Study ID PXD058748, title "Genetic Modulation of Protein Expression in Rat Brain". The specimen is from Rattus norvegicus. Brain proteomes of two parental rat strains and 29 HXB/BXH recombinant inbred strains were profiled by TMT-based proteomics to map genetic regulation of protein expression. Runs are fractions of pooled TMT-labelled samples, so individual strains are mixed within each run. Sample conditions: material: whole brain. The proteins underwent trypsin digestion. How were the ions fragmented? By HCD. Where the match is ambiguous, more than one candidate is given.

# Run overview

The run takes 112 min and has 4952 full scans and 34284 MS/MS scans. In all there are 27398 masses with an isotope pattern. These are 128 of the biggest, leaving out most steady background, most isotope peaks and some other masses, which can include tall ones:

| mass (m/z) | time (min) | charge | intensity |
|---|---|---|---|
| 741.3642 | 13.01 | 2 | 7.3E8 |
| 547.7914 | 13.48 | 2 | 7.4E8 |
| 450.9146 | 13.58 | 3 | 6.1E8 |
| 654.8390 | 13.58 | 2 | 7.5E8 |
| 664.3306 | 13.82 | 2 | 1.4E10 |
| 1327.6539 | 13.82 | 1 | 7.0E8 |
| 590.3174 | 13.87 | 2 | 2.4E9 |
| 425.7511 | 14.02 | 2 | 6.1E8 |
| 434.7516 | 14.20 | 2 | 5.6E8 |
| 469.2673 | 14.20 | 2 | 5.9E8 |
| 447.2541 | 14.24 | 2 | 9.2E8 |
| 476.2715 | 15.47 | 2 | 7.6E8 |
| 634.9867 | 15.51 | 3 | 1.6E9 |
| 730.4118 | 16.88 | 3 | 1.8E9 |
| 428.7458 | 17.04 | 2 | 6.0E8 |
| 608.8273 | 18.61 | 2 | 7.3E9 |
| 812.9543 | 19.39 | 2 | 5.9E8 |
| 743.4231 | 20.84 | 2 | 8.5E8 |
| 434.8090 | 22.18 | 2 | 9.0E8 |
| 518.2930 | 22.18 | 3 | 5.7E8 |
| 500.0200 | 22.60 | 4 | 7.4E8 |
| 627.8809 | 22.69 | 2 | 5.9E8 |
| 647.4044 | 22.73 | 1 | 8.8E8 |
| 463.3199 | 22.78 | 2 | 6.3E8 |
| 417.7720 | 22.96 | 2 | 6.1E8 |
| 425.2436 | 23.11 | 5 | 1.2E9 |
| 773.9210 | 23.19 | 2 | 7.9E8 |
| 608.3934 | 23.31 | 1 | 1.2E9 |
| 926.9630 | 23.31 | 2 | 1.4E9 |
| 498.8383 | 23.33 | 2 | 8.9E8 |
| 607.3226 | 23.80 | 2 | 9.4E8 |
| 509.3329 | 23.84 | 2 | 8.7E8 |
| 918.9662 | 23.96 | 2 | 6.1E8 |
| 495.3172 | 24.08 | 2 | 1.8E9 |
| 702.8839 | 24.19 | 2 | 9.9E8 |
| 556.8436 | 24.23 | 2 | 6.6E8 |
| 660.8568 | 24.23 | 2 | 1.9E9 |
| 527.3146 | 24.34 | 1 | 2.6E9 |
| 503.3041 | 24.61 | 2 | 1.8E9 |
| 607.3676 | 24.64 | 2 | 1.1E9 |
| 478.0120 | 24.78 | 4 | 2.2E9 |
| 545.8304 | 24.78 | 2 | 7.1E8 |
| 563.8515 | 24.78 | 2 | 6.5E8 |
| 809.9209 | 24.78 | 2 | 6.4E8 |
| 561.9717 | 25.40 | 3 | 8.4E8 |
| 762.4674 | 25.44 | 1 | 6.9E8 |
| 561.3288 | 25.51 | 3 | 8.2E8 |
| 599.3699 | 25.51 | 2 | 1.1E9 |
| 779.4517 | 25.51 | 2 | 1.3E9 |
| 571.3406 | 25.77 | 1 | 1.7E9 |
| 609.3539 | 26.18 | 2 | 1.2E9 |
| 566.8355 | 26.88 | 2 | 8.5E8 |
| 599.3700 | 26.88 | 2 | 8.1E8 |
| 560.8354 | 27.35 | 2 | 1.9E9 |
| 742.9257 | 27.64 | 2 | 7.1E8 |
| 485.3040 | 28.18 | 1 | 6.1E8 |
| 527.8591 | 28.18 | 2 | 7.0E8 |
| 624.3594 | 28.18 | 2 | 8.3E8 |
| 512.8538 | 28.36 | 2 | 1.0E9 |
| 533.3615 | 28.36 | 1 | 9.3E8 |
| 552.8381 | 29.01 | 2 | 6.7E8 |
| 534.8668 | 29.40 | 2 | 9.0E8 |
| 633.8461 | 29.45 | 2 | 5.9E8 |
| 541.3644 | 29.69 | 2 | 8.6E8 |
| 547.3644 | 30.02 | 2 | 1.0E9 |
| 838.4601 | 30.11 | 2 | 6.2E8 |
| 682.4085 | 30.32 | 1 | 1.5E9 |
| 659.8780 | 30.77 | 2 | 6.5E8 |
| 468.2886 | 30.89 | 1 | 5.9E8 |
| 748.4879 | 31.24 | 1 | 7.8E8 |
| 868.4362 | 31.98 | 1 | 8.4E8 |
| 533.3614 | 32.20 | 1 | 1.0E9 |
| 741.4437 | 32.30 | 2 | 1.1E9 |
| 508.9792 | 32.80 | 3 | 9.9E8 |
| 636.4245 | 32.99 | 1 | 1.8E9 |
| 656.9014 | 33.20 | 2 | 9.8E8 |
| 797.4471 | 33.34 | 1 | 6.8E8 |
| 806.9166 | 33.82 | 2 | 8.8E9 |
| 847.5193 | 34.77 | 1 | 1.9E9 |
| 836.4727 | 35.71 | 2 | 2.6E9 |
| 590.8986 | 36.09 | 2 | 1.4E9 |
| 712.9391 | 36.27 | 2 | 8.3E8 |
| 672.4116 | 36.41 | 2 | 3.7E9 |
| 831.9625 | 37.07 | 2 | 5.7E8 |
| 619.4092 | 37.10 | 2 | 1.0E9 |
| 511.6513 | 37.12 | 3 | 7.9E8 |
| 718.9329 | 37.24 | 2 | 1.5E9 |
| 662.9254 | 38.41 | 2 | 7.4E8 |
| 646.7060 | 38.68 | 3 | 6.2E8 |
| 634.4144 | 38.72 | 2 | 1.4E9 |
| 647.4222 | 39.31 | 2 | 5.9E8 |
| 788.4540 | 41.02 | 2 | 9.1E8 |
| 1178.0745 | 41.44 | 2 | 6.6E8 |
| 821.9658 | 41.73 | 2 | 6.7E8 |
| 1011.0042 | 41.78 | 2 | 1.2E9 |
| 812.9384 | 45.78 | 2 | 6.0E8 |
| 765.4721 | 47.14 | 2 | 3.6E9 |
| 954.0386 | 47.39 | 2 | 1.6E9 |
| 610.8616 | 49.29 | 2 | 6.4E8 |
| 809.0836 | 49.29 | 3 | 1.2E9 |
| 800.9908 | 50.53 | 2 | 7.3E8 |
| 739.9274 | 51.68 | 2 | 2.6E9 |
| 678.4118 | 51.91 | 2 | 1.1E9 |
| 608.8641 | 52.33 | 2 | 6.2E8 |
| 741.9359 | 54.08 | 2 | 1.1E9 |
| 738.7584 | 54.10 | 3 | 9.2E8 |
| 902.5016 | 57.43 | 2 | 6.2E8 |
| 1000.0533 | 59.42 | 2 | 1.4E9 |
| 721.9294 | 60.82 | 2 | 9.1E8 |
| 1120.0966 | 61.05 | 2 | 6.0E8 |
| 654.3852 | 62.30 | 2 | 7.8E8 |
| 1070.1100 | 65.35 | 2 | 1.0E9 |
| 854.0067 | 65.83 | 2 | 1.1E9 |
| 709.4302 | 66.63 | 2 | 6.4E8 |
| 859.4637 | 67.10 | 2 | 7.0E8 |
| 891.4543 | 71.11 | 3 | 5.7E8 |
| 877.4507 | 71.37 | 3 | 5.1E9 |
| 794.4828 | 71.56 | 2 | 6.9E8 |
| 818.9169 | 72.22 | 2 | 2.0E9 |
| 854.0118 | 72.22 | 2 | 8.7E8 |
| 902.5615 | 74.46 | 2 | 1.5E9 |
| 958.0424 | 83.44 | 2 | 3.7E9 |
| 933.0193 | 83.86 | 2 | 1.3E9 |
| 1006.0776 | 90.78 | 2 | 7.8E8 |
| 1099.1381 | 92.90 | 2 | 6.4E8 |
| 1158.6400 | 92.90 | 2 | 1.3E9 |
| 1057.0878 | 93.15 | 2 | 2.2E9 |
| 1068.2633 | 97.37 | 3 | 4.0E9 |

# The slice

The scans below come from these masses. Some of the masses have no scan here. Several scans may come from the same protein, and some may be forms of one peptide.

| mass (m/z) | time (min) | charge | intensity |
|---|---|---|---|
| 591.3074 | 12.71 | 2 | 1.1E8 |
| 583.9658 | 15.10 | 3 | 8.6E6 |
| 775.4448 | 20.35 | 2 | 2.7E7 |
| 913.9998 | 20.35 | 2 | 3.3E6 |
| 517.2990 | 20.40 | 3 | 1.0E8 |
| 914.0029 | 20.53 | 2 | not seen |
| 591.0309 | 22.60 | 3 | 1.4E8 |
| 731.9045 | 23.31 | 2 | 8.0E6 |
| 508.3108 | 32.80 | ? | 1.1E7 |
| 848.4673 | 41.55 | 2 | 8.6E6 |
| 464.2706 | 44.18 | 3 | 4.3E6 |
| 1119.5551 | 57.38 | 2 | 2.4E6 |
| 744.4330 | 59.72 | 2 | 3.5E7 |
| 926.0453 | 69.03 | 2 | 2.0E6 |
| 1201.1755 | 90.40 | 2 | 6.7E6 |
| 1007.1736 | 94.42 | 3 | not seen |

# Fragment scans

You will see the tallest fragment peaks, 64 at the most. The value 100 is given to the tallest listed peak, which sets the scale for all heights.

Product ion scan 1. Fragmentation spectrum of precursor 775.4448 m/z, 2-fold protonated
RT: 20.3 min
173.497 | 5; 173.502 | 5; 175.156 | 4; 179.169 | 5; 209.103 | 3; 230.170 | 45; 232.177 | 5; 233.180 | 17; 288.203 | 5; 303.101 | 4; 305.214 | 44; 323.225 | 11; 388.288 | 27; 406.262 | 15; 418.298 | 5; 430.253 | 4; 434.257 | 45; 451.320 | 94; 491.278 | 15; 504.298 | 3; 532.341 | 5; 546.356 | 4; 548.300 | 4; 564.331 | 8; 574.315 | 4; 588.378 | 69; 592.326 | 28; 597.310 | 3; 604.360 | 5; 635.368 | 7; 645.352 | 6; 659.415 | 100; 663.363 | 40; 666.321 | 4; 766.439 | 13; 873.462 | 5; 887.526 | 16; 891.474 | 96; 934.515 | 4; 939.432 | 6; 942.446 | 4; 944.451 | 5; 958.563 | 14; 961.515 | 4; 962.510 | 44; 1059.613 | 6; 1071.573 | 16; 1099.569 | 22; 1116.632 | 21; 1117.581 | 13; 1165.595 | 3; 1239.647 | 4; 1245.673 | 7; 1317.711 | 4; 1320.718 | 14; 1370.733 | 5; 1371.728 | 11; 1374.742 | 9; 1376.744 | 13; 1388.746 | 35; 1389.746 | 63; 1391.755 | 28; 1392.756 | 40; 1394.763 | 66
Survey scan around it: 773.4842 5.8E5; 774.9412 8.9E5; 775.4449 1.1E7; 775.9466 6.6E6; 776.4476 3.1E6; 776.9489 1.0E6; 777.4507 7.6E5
Fragment assignments: 451.320 y(1) +K[TMTpro], 588.378 y(2) +H, 659.415 y(3) +A, 887.526 y(5) +LD, 958.563 y(6) +A, 1059.613 y(7) +T, 1116.632 y(8) +G, 434.257 b(1) +[TMTpro]-E, 491.278 b(2) +G, 592.326 b(3) +T, 663.363 b(4) +A, 891.474 b(6) +LD, 962.510 b(7) +A, 1099.569 b(8) +H, 574.315 b(3)-H2O, 645.352 b(4)-H2O, 873.462 b(6)-H2O, 406.262 a(1), 564.331 a(3), 635.368 a(4), 934.515 a(7), 1071.573 a(8), 766.439 precursor-H2O^2, 209.103 internal AH, 305.214 cleaved tag
Match: [TMTpro]-EGTALDAHK[TMTpro]
Certainty: very strong, 99%
Protein: Ephexin-1 (Ngef, Q5BKC9)

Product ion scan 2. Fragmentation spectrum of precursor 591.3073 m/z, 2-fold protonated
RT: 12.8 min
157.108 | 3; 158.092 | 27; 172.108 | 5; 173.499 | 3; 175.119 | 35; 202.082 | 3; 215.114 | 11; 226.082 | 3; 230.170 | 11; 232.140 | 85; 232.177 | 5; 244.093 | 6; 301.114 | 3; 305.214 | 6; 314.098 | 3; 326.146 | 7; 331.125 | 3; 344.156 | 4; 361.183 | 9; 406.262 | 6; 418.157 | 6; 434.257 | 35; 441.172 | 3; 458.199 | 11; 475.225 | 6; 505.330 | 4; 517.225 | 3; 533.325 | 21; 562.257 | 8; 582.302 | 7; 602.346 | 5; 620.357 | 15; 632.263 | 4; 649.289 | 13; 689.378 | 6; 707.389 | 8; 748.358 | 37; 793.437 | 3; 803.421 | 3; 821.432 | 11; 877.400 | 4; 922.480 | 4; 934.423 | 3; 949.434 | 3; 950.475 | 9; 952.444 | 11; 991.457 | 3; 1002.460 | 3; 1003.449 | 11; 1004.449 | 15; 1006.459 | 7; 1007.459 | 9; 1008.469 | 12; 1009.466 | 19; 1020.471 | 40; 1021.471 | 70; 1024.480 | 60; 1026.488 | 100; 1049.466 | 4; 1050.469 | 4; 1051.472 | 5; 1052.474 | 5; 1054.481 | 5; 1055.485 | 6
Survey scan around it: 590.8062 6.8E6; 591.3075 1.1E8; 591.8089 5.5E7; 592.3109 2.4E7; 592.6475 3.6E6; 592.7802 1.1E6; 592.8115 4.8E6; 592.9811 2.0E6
Fragment assignments: 175.119 y(1) +R, 232.140 y(2) +G, 361.183 y(3) +E, 475.225 y(4) +N, 562.257 y(5) +S, 649.289 y(6) +S, 748.358 y(7) +V, 434.257 b(1) +[TMTpro]-E, 533.325 b(2) +V, 620.357 b(3) +S, 707.389 b(4) +S, 821.432 b(5) +N, 950.475 b(6) +E, 157.108 y(1)-H2O, 158.092 y(1)-NH3, 215.114 y(2)-NH3, 344.156 y(3)-NH3, 458.199 y(4)-NH3, 632.263 y(6)-NH3, 602.346 b(3)-H2O, 689.378 b(4)-H2O, 803.421 b(5)-H2O, 406.262 a(1), 505.330 a(2), 793.437 a(5), 922.480 a(6), 582.302 precursor-H2O^2, 202.082 internal SN, 226.082 internal NE-H2O, 244.093 internal NE, 301.114 internal NEG, 331.125 internal SNE, 418.157 internal SSNE, 305.214 cleaved tag
Match: [TMTpro]-EVSSNEGR
Certainty: very strong, 99%
Protein: a variant or close relative of Ras-related protein Rap-2b (Rap2b, P61227)

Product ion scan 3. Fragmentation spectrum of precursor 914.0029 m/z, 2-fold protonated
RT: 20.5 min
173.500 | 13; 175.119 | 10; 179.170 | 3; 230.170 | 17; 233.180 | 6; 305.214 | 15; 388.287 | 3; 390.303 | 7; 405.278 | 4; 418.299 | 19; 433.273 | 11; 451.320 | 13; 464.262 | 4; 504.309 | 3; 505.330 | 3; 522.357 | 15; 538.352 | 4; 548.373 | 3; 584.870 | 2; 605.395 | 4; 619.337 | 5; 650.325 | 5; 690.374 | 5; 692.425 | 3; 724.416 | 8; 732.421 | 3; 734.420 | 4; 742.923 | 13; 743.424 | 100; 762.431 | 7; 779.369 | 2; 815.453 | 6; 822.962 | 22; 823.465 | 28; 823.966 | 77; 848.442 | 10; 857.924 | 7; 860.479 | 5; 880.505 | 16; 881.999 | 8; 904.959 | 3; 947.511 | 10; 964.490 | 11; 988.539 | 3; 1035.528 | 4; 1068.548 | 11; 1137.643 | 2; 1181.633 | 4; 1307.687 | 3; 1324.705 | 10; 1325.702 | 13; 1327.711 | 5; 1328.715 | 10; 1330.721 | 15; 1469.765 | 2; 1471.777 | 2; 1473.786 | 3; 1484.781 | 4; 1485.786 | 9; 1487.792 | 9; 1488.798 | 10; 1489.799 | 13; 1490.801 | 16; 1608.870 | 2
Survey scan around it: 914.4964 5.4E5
Fragment assignments: 451.320 y(1) +K[TMTpro], 548.373 y(2) +P, 605.395 y(3) +G, 692.425 y(4) +S, 433.273 b(1) +[TMTpro]-Q, 619.337 b(3) +GE, 732.421 b(4) +L, 860.479 b(5) +Q, 988.539 b(6) +Q, 1330.721 y(10)-CH4SO, 405.278 a(1), 881.999 precursor-CH4SO^2, 305.214 cleaved tag
Match: [TMTpro]-QGELQQM[Oxidation]SGPK[TMTpro]
Certainty: strong, 90%
Protein: Ephexin-1 (Ngef, Q5BKC9)

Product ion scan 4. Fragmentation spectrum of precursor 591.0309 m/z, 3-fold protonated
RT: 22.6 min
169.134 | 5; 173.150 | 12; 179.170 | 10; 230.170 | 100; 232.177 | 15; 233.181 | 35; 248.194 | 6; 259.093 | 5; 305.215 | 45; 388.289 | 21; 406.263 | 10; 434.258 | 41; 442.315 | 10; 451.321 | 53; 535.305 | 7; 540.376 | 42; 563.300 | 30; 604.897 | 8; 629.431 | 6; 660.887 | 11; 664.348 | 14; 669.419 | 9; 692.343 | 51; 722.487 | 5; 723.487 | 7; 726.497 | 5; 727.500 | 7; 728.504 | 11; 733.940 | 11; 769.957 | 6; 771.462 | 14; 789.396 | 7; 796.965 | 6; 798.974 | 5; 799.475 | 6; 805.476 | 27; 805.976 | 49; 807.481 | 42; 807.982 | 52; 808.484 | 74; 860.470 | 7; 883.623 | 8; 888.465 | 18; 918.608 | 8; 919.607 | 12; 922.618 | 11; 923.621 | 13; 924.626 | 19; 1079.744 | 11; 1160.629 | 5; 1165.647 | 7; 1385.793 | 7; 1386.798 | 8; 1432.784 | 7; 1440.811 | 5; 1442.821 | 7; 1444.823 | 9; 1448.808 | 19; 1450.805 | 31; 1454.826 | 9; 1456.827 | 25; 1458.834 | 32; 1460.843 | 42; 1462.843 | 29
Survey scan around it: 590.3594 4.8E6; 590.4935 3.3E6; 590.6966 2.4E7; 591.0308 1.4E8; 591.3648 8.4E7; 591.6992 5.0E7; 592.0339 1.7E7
Fragment assignments: 451.321 y(1) +K[TMTpro], 883.623 y(2) +K[TMTpro], 442.315 y(2)^2, 1079.744 y(4) +PV, 540.376 y(4)^2, 604.897 y(5)^2 +E, 669.419 y(6)^2 +E, 434.258 b(1) +[TMTpro]-E, 563.300 b(2) +E, 692.343 b(3) +E, 789.396 b(4) +P, 888.465 b(5) +V, 660.887 b(6)^2 +K[TMTpro], 406.263 a(1), 535.305 a(2), 664.348 a(3), 860.470 a(5), 629.431 internal PVK[TMTpro], 305.215 cleaved tag
Match: [TMTpro]-EEEPVK[TMTpro]K[TMTpro]
Certainty: very strong, 99%
Protein: Heterogeneous nuclear ribonucleoprotein D0 (Hnrnpd, Q9JJ54)

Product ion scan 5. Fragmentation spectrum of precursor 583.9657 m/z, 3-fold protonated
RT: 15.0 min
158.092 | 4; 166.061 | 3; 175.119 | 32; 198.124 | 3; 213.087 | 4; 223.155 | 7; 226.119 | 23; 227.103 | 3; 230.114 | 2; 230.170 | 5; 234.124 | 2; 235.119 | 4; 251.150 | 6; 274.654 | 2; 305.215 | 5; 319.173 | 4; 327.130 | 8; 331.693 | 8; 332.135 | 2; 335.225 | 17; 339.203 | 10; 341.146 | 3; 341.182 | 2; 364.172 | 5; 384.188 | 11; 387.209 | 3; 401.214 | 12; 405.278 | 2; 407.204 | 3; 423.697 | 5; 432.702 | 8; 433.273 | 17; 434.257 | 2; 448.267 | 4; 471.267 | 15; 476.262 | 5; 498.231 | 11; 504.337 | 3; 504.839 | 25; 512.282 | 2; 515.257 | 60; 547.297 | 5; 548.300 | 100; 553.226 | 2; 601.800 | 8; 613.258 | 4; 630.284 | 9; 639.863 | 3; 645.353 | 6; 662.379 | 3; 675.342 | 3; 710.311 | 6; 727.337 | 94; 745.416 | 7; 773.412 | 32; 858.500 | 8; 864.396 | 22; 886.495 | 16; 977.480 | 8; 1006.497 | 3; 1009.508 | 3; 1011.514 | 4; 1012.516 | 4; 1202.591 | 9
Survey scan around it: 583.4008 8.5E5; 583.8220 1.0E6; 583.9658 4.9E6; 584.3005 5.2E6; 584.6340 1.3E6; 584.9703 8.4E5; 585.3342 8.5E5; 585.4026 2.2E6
Fragment assignments: 175.119 y(1) +R, 401.214 y(3) +PE, 515.257 y(4) +N, 630.284 y(5) +D, 727.337 y(6) +P, 364.172 y(6)^2, 864.396 y(7) +H, 432.702 y(7)^2, 977.480 y(8) +L, 1202.591 y(10) +PQ, 601.800 y(10)^2, 433.273 b(1) +[TMTpro]-Q, 548.300 b(2) +D, 645.353 b(3) +P, 773.412 b(4) +Q, 886.495 b(5) +L, 512.282 b(6)^2 +H, 675.342 b(9)^2 +PDN, 158.092 y(1)-NH3, 384.188 y(3)-NH3, 498.231 y(4)-NH3, 613.258 y(5)-NH3, 710.311 y(6)-NH3, 423.697 y(7)-H2O^2, 405.278 a(1), 745.416 a(4), 858.500 a(5), 198.124 internal PQ-CO, 213.087 internal DP, 223.155 internal LH-CO, 226.119 internal PQ, 227.103 internal PE, 235.119 internal HP, 251.150 internal LH, 327.130 internal PDN, 339.203 internal PQL, 341.146 internal DPQ, 476.262 internal PQLH, 553.226 internal PDNPE, 305.215 cleaved tag
Match: [TMTpro]-QDPQLHPDNPER
Certainty: very strong, 99%
Protein: Large ribosomal subunit protein bL28m (Mrpl28, A0A8I6AFT9)

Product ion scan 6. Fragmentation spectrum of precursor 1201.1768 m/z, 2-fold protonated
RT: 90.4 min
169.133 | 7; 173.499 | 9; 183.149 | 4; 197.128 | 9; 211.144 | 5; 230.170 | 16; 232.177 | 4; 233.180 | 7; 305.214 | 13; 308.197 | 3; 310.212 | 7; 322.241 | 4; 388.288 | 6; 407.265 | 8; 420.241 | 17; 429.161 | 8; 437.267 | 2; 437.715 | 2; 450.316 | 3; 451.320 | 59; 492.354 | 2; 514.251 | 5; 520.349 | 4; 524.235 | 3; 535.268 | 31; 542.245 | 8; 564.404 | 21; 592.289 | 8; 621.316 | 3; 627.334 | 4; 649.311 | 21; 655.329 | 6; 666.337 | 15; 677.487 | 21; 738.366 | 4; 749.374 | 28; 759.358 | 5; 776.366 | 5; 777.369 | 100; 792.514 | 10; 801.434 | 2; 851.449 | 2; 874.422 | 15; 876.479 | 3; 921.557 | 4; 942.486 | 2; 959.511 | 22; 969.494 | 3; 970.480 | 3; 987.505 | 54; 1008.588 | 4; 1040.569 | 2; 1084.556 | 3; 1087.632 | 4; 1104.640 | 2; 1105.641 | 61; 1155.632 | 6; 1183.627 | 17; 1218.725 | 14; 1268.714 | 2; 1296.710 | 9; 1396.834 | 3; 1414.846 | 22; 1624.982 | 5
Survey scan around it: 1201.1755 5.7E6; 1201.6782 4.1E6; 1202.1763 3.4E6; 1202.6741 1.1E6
Fragment assignments: 451.320 y(1) +K[TMTpro], 564.404 y(2) +L, 677.487 y(3) +L, 792.514 y(4) +D, 921.557 y(5) +E, 1008.588 y(6) +S, 1105.641 y(7) +P, 1218.725 y(8) +L, 1414.846 y(10) +PV, 1624.982 y(12) +PL, 420.241 b(1) +[TMTpro]-D, 535.268 b(2) +D, 592.289 b(3) +G, 649.311 b(4) +G, 777.369 b(5) +Q, 874.422 b(6) +P, 987.505 b(7) +L, 1084.556 b(8) +P, 1183.627 b(9) +V, 1296.710 b(10) +L, 1087.632 y(7)-H2O, 1396.834 y(10)-H2O, 759.358 b(5)-H2O, 969.494 b(7)-H2O, 970.480 b(7)-NH3, 621.316 a(4), 749.374 a(5), 959.511 a(7), 1155.632 a(9), 1268.714 a(10), 169.133 internal PV-CO, 183.149 internal PL-CO, 197.128 internal PV, 211.144 internal PL, 308.197 internal PLP, 310.212 internal LPV, 407.265 internal PLPV, 429.161 internal PSED, 520.349 internal PLPVL, 542.245 internal PSEDL, 655.329 internal PSEDLL, 305.214 cleaved tag
Match: [TMTpro]-DDGGQPLPVLPSEDLLK[TMTpro]
Certainty: very strong, 99%
Protein: A-kinase anchoring protein 9 (Akap9, A0A0G2K548)

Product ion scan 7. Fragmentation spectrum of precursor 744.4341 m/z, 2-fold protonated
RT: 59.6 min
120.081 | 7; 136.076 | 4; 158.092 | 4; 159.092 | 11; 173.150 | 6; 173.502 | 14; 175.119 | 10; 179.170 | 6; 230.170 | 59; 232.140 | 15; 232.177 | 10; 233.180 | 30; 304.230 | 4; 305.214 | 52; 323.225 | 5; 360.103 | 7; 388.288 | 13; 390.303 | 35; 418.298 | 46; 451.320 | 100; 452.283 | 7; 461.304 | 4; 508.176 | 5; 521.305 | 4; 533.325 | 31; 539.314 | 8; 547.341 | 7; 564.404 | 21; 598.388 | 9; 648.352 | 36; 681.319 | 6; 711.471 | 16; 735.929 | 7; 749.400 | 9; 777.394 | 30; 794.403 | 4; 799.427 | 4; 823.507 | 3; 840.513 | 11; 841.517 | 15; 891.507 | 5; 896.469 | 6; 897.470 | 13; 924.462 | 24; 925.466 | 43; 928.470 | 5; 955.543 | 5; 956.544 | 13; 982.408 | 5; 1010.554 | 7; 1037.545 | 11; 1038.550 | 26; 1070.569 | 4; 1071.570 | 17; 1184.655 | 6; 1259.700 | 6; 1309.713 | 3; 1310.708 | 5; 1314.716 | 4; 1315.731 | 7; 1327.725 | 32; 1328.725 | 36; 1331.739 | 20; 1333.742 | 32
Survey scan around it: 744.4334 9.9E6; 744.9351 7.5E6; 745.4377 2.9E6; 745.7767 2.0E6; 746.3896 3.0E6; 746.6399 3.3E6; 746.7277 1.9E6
Fragment assignments: 451.320 y(1) +K[TMTpro], 598.388 y(2) +F, 711.471 y(3) +L, 840.513 y(4) +E, 955.543 y(5) +D, 533.325 b(2) +[TMTpro]-EV, 648.352 b(3) +D, 777.394 b(4) +E, 1037.545 b(6) +LF, 749.400 a(4), 120.081 immonium F, 305.214 cleaved tag
Match: [TMTpro]-EVDELFK[TMTpro]
Certainty: moderate, 75%
Lower-ranked matches: [TMTpro]-EVDEIFK[TMTpro] (very weak, 20%)
The sequence fits with Ile and with Leu.
Protein: Calmodulin-like protein 4 (Calml4, F7F9Q8)

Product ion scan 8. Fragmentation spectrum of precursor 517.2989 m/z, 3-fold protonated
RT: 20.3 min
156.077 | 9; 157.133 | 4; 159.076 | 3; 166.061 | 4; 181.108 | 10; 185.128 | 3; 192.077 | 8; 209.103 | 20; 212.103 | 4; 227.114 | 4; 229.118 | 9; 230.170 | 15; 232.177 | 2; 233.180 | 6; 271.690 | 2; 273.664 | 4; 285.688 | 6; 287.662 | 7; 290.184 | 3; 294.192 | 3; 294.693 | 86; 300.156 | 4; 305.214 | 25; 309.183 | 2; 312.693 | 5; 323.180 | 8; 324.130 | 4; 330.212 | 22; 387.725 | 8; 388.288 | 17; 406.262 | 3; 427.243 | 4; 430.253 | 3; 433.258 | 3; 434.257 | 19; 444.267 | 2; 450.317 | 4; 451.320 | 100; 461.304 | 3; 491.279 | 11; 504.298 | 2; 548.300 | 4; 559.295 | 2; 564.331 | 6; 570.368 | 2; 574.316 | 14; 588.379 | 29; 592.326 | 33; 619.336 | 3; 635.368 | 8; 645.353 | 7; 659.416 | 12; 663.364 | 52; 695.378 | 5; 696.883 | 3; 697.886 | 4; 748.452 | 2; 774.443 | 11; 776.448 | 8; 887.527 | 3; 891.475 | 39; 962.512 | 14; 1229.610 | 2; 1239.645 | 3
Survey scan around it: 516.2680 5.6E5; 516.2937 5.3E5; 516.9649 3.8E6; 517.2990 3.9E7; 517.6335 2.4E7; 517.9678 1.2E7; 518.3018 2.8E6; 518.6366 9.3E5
Same neutral mass as scan 1, in a different charge state and at about the same time. The peaks in common include scan 1's b(3), b(4), b(6), b(7), y(1), y(2), y(3) and y(5).
Fragment assignments: 451.320 y(1) +K[TMTpro], 588.379 y(2) +H, 294.693 y(2)^2, 659.416 y(3) +A, 330.212 y(3)^2, 774.443 y(4) +D, 387.725 y(4)^2, 887.527 y(5) +L, 444.267 y(5)^2, 434.257 b(1) +[TMTpro]-E, 491.279 b(2) +G, 592.326 b(3) +T, 663.364 b(4) +A, 776.448 b(5) +L, 891.475 b(6) +D, 962.512 b(7) +A, 570.368 y(2)-H2O, 574.316 b(3)-H2O, 645.353 b(4)-H2O, 406.262 a(1), 564.331 a(3), 635.368 a(4), 748.452 a(5), 157.133 internal AL-CO, 159.076 internal GT, 181.108 internal AH-CO, 185.128 internal AL, 209.103 internal AH, 229.118 internal LD, 300.156 internal ALD, 324.130 internal DAH, 305.214 cleaved tag
Match: [TMTpro]-EGTALDAHK[TMTpro]
Certainty: very strong, 99%
Protein: Ephexin-1 (Ngef, Q5BKC9)

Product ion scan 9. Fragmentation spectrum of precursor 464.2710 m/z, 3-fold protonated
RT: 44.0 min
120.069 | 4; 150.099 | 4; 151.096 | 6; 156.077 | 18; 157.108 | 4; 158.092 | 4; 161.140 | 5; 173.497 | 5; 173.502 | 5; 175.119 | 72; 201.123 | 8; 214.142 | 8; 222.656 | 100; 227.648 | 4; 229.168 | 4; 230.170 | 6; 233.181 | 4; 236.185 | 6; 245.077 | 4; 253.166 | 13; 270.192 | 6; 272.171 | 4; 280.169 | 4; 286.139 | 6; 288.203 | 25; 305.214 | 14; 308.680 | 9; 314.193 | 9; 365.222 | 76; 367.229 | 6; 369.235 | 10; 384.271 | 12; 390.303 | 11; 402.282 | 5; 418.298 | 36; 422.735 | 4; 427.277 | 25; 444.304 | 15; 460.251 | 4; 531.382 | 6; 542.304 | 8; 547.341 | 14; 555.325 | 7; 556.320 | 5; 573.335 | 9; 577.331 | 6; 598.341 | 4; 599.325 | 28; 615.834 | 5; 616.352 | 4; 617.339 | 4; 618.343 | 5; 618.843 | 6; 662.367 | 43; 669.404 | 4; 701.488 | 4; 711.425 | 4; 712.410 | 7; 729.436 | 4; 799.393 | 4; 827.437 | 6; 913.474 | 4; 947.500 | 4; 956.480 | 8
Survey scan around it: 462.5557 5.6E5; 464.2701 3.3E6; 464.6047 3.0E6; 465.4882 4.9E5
Fragment assignments: 175.119 y(1) +R, 444.304 y(3) +LR, 222.656 y(3)^2, 280.169 y(4)^2 +D, 616.352 y(5) +G, 308.680 y(5)^2, 729.436 y(6) +L, 365.222 y(6)^2, 422.735 y(7)^2 +D, 418.298 b(1) +[TMTpro]-L, 547.341 b(2) +E, 662.367 b(3) +D, 947.500 b(6) +LGD, 157.108 y(1)-H2O, 158.092 y(1)-NH3, 314.193 y(2)-NH3, 427.277 y(3)-NH3, 214.142 y(3)-NH3^2, 542.304 y(4)-NH3, 598.341 y(5)-H2O, 599.325 y(5)-NH3, 711.425 y(6)-H2O, 712.410 y(6)-NH3, 827.437 y(7)-NH3, 956.480 y(8)-NH3, 390.303 a(1), 245.077 internal ED, 270.192 internal LR, 286.139 internal DLG, 305.214 cleaved tag
Match: [TMTpro]-LEDLGDLRR
Certainty: very strong, 99%
Protein: Protein Hook homolog 3 (Hook3, A0A8I5ZWS4)

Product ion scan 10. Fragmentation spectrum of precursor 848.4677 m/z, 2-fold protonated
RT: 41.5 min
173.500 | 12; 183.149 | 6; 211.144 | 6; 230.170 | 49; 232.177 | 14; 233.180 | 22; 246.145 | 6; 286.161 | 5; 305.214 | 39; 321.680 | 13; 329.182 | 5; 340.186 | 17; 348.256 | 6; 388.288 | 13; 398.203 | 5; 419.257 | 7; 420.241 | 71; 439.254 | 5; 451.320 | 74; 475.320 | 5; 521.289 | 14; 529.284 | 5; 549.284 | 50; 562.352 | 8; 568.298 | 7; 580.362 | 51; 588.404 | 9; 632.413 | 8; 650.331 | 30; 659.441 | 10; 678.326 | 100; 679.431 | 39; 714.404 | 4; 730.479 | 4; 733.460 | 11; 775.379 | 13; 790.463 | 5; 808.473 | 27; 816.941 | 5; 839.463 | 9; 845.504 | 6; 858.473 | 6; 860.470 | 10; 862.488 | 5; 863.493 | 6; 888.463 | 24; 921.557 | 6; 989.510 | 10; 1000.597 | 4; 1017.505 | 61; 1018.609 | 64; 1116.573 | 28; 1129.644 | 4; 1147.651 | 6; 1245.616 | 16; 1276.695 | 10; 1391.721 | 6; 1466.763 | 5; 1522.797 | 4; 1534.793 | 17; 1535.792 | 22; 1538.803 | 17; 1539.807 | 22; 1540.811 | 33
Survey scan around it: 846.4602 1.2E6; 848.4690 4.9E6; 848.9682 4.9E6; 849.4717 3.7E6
Fragment assignments: 451.320 y(1) +K[TMTpro], 580.362 y(2) +E, 679.431 y(3) +V, 808.473 y(4) +E, 921.557 y(5) +L, 1018.609 y(6) +P, 1147.651 y(7) +E, 1276.695 y(8) +E, 420.241 b(1) +[TMTpro]-D, 549.284 b(2) +E, 678.326 b(3) +E, 775.379 b(4) +P, 888.463 b(5) +L, 1017.505 b(6) +E, 1116.573 b(7) +V, 1245.616 b(8) +E, 562.352 y(2)-H2O, 790.463 y(4)-H2O, 1000.597 y(6)-H2O, 1129.644 y(7)-H2O, 521.289 a(2), 650.331 a(3), 860.470 a(5), 989.510 a(6), 839.463 precursor-H2O^2, 183.149 internal PL-CO, 211.144 internal PL, 340.186 internal EPL, 439.254 internal PLEV, 568.298 internal PLEVE, 305.214 cleaved tag
Match: [TMTpro]-DEEPLEVEK[TMTpro]
Certainty: very strong, 99%
Protein: RCG51505, isoform CRA_a (Palm3, A6IYB5)

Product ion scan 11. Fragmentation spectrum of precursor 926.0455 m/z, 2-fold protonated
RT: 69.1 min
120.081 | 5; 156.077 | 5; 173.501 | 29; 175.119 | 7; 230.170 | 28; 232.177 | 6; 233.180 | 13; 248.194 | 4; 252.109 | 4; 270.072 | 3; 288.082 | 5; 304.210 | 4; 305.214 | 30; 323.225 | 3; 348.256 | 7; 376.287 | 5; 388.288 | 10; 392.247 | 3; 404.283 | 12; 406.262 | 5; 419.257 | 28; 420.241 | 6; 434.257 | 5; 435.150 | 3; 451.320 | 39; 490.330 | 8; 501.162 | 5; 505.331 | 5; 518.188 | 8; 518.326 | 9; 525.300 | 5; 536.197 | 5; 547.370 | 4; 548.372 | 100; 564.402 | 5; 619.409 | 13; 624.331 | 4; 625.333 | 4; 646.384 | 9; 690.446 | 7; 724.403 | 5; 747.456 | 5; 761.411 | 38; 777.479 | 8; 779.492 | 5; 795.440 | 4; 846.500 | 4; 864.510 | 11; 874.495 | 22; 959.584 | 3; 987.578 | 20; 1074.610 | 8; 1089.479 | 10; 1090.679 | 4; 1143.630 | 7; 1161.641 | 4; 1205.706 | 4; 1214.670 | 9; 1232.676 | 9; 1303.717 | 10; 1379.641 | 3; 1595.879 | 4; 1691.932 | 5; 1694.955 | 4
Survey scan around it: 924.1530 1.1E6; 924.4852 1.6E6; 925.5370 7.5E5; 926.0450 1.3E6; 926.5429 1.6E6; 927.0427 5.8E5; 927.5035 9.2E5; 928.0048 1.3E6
Fragment assignments: 451.320 y(1) +K[TMTpro], 548.372 y(2) +P, 619.409 y(3) +A, 690.446 y(4) +A, 777.479 y(5) +S, 864.510 y(6) +S, 1090.679 y(8) +LL, 1205.706 y(9) +D, 419.257 b(1) +[TMTpro]-N, 518.326 b(2) +V, 646.384 b(3) +Q, 761.411 b(4) +D, 874.495 b(5) +L, 987.578 b(6) +L, 1074.610 b(7) +S, 1161.641 b(8) +S, 1232.676 b(9) +A, 1303.717 b(10) +A, 846.500 y(6)-H2O, 959.584 y(7)-H2O, 1143.630 b(8)-H2O, 1214.670 b(9)-H2O, 490.330 a(2), 305.214 cleaved tag
Match: [TMTpro]-NVQDLLSSAAPK[TMTpro]
Certainty: very strong, 99%
Protein: Ectonucleotide pyrophosphatase/phosphodiesterase family member 5 (Enpp5, P84039)

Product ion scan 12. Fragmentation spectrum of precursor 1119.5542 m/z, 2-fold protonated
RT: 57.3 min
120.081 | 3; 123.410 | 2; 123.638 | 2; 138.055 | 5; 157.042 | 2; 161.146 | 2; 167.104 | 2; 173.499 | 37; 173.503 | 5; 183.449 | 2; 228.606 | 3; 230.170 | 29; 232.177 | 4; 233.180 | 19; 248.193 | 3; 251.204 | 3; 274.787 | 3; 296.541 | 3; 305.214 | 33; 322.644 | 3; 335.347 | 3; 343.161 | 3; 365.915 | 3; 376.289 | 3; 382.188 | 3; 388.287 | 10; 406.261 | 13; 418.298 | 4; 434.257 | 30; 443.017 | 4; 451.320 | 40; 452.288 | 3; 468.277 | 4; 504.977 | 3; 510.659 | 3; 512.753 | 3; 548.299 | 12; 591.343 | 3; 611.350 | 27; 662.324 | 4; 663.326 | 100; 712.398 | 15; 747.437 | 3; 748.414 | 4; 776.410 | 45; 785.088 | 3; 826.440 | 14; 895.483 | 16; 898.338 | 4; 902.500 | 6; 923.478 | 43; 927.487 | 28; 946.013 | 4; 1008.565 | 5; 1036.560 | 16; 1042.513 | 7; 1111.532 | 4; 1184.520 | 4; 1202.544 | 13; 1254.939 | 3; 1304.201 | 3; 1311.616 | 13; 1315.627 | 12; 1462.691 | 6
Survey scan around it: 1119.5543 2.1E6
Fragment assignments: 451.320 y(1) +K[TMTpro], 611.350 y(2) +C[Carbamidomethyl], 712.398 y(3) +T, 826.440 y(4) +N, 927.487 y(5) +T, 1042.513 y(6) +D, 1202.544 y(7) +C[Carbamidomethyl], 1315.627 y(8) +L, 1462.691 y(9) +F, 434.257 b(1) +[TMTpro]-E, 548.299 b(2) +N, 663.326 b(3) +D, 776.410 b(4) +L, 923.478 b(5) +F, 1036.560 b(6) +L, 1311.616 b(8) +C[Carbamidomethyl]D, 512.753 y(6)-H2O^2, 406.261 a(1), 748.414 a(4), 895.483 a(5), 1008.565 a(6), 343.161 internal NDL, 120.081 immonium F, 305.214 cleaved tag
Match: [TMTpro]-ENDLFLC[Carbamidomethyl]DTNTC[Carbamidomethyl]K[TMTpro]
Certainty: very strong, 99%
Protein: Transmembrane protein with EGF-like and two follistatin-like domains 2 (Tmeff2, A0A8I6GGQ4)

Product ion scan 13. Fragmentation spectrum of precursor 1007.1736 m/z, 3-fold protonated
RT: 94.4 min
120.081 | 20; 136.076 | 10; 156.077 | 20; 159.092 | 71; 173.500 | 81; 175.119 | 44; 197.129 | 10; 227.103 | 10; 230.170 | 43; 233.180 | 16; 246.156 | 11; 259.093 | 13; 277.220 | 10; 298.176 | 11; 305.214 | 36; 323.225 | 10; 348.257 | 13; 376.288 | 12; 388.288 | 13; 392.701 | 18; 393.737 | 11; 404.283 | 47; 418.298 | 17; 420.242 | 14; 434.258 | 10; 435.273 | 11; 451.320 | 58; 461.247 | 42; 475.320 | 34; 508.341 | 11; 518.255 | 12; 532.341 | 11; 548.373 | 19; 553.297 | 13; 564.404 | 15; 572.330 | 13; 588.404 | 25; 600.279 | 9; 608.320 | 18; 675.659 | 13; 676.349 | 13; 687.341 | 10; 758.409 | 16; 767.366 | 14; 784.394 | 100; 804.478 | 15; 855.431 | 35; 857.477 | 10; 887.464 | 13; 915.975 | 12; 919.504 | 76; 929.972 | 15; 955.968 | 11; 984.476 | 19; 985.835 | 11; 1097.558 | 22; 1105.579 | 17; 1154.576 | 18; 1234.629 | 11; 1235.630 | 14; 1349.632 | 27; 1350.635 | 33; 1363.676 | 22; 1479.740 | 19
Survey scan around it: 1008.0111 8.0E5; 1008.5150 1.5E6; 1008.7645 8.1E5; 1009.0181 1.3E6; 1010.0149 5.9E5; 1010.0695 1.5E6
Fragment assignments: 175.119 y(1) +R, 246.156 y(2) +A, 461.247 y(5) +AGS, 687.341 y(7) +PE, 784.394 y(8) +P, 392.701 y(8)^2, 855.431 y(9) +A, 984.476 y(10) +E, 1097.558 y(11) +L, 1154.576 y(12) +G, 404.283 b(1) +[TMTpro]-V, 475.320 b(2) +A, 588.404 b(3) +L, 804.478 b(5) +SE, 919.504 b(6) +D, 1105.579 b(7) +W, 1234.629 b(8) +E, 1363.676 b(9) +E, 767.366 y(8)-NH3, 1479.740 y(15)-CH4SO, 376.288 a(1), 985.835 precursor-CH4SO^3, 227.103 internal PE, 259.093 internal EE, 159.092 immonium W, 305.214 cleaved tag, 1235.630 b(8) iso1
Match: [TMTpro]-VALSEDWEEILM[Oxidation]EGLEAPPEAGSAR
Certainty: strong, 90%
Protein: RCG51505, isoform CRA_a (Palm3, A6IYB5)

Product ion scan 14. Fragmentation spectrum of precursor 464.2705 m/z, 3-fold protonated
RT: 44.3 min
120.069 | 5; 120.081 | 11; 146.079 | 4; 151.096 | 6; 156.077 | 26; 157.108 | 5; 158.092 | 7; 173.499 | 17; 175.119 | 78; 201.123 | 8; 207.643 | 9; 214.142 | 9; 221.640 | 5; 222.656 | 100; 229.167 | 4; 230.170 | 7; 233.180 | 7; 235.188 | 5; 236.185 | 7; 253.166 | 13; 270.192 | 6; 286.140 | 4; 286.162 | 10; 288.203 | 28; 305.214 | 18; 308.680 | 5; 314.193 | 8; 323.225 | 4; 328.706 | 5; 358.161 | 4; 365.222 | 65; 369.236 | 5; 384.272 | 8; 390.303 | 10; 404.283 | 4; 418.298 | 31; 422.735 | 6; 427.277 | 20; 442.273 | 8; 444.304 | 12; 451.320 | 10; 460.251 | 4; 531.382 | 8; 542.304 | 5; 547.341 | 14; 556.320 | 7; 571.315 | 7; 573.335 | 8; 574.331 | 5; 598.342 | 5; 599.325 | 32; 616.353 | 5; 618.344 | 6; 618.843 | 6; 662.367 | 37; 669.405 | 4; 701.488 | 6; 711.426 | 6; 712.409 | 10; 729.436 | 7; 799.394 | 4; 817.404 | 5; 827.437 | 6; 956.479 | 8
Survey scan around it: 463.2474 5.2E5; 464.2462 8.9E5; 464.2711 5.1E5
The same precursor as scan 9 and at about the same time. The peaks in common include that scan's y(1), y(3), y(3)^2, y(5), y(5)^2, y(6), y(6)^2 and y(7)^2.
Fragment assignments: 175.119 y(1) +R, 444.304 y(3) +LR, 222.656 y(3)^2, 616.353 y(5) +GD, 308.680 y(5)^2, 729.436 y(6) +L, 365.222 y(6)^2, 422.735 y(7)^2 +D, 418.298 b(1) +[TMTpro]-L, 547.341 b(2) +E, 662.367 b(3) +D, 157.108 y(1)-H2O, 158.092 y(1)-NH3, 314.193 y(2)-NH3, 427.277 y(3)-NH3, 214.142 y(3)-NH3^2, 542.304 y(4)-NH3, 598.342 y(5)-H2O, 599.325 y(5)-NH3, 711.426 y(6)-H2O, 712.409 y(6)-NH3, 827.437 y(7)-NH3, 956.479 y(8)-NH3, 390.303 a(1), 270.192 internal LR, 286.140 internal DLG, 358.161 internal EDL, 305.214 cleaved tag
Match: [TMTpro]-LEDLGDLRR
Certainty: very strong, 99%
Protein: Protein Hook homolog 3 (Hook3, A0A8I5ZWS4)

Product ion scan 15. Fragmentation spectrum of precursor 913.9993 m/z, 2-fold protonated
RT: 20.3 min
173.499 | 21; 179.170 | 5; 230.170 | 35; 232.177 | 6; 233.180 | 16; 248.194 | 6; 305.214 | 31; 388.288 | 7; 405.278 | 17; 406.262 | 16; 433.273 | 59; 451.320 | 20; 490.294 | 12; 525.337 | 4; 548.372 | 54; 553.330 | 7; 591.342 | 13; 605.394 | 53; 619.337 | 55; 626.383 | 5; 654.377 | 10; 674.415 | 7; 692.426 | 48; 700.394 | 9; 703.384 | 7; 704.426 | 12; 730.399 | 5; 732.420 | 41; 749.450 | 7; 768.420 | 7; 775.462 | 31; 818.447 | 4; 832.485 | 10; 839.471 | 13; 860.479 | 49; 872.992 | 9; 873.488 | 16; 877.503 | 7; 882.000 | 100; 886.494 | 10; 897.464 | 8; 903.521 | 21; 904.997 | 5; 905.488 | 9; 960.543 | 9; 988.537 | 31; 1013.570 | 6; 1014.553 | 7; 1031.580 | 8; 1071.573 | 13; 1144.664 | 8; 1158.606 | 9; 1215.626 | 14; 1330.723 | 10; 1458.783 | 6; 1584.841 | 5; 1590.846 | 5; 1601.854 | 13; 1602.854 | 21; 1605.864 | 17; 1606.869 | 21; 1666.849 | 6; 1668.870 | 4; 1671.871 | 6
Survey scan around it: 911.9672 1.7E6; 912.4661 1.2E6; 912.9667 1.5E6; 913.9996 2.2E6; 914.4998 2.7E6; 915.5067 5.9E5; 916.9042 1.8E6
The same precursor as scan 3 and at about the same time. Recurring here: that scan's b(3), b(4), b(5), b(6), y(1), y(2), y(3) and y(4).
Fragment assignments: 451.320 y(1) +K[TMTpro], 548.372 y(2) +P, 605.394 y(3) +G, 692.426 y(4) +S, 433.273 b(1) +[TMTpro]-Q, 490.294 b(2) +G, 619.337 b(3) +E, 732.420 b(4) +L, 860.479 b(5) +Q, 988.537 b(6) +Q, 674.415 y(4)-H2O, 775.462 y(5)-CH4SO, 903.521 y(6)-CH4SO, 1031.580 y(7)-CH4SO, 1144.664 y(8)-CH4SO, 1330.723 y(10)-CH4SO, 1071.573 b(7)-CH4SO, 1158.606 b(8)-CH4SO, 1215.626 b(9)-CH4SO, 405.278 a(1), 591.342 a(3), 704.426 a(4), 832.485 a(5), 960.543 a(6), 882.000 precursor-CH4SO^2, 904.997 precursor-H2O^2, 905.488 precursor-NH3^2, 305.214 cleaved tag
Match: [TMTpro]-QGELQQM[Oxidation]SGPK[TMTpro]
Certainty: very strong, 99%
Protein: Ephexin-1 (Ngef, Q5BKC9)

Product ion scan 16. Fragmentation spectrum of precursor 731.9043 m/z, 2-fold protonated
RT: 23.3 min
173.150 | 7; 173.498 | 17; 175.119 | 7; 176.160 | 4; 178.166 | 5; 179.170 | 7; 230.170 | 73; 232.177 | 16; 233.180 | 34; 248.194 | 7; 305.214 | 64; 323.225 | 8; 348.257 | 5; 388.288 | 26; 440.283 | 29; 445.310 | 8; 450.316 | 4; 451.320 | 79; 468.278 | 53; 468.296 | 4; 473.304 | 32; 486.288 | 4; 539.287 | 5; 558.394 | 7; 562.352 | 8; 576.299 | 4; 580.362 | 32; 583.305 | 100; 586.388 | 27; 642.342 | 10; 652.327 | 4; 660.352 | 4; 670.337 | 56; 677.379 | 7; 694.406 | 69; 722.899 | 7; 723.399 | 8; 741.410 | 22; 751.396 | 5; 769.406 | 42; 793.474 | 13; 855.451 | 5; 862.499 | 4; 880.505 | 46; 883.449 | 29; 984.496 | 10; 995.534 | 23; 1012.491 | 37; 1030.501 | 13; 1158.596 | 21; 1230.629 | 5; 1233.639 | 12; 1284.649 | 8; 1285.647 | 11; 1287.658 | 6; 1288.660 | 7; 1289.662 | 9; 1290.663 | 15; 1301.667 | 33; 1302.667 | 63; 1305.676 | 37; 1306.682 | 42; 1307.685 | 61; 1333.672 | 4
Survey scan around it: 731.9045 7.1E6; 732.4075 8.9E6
Fragment assignments: 451.320 y(1) +K[TMTpro], 580.362 y(2) +E, 694.406 y(3) +N, 793.474 y(4) +V, 880.505 y(5) +S, 995.534 y(6) +D, 468.278 b(1) +[TMTpro]-Y, 583.305 b(2) +D, 670.337 b(3) +S, 769.406 b(4) +V, 883.449 b(5) +N, 1012.491 b(6) +E, 562.352 y(2)-H2O, 677.379 y(3)-NH3, 862.499 y(5)-H2O, 652.327 b(3)-H2O, 751.396 b(4)-H2O, 440.283 a(1), 642.342 a(3), 741.410 a(4), 855.451 a(5), 984.496 a(6), 722.899 precursor-H2O^2, 723.399 precursor-NH3^2, 305.214 cleaved tag
Match: [TMTpro]-YDSVNEK[TMTpro]
Certainty: very strong, 99%
Protein: Protocadherin 7 (Pcdh7, A0A8I6AB03)

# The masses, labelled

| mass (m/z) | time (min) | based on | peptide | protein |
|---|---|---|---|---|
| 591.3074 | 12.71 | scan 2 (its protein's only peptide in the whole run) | [TMTpro]-EVSSNEGR | a variant or close relative of Rap2b (rests on one peptide) |
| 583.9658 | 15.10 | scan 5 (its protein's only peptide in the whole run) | [TMTpro]-QDPQLHPDNPER | Mrpl28 (rests on one peptide) |
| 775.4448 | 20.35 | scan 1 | [TMTpro]-EGTALDAHK[TMTpro] | Ngef |
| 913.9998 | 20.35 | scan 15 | [TMTpro]-QGELQQM[Oxidation]SGPK[TMTpro] | Ngef |
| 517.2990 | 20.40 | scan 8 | [TMTpro]-EGTALDAHK[TMTpro] | Ngef |
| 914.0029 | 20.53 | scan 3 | [TMTpro]-QGELQQM[Oxidation]SGPK[TMTpro] | Ngef |
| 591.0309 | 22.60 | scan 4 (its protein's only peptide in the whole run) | [TMTpro]-EEEPVK[TMTpro]K[TMTpro] | Hnrnpd (rests on one peptide) |
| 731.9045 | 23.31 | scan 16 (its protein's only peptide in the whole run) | [TMTpro]-YDSVNEK[TMTpro] | Pcdh7 (rests on one peptide) |
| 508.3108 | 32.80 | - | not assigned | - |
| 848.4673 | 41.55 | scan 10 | [TMTpro]-DEEPLEVEK[TMTpro] | Palm3 |
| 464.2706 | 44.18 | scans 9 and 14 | [TMTpro]-LEDLGDLRR | Hook3 |
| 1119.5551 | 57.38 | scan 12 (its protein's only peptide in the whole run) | [TMTpro]-ENDLFLC[Carbamidomethyl]DTNTC[Carbamidomethyl]K[TMTpro] | Tmeff2 (rests on one peptide) |
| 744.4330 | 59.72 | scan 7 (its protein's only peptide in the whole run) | [TMTpro]-EVDELFK[TMTpro] (I or L uncertain) | Calml4 (rests on one peptide) |
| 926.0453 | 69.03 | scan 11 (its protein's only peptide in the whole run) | [TMTpro]-NVQDLLSSAAPK[TMTpro] | Enpp5 (rests on one peptide) |
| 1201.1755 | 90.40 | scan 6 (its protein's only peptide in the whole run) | [TMTpro]-DDGGQPLPVLPSEDLLK[TMTpro] | Akap9 (rests on one peptide) |
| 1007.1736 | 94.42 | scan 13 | [TMTpro]-VALSEDWEEILM[Oxidation]EGLEAPPEAGSAR | Palm3 |

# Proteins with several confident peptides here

- Scans 1, 3, 8 and 15: 2 peptides of Ephexin-1 (Ngef, Q5BKC9). These scans cover residues 428-436 and 484-494 of its 701 residues.
- Scans 10 and 13: 2 peptides of RCG51505, isoform CRA_a (Palm3, A6IYB5). These scans cover residues 357-381 and 473-481 of its 733 residues.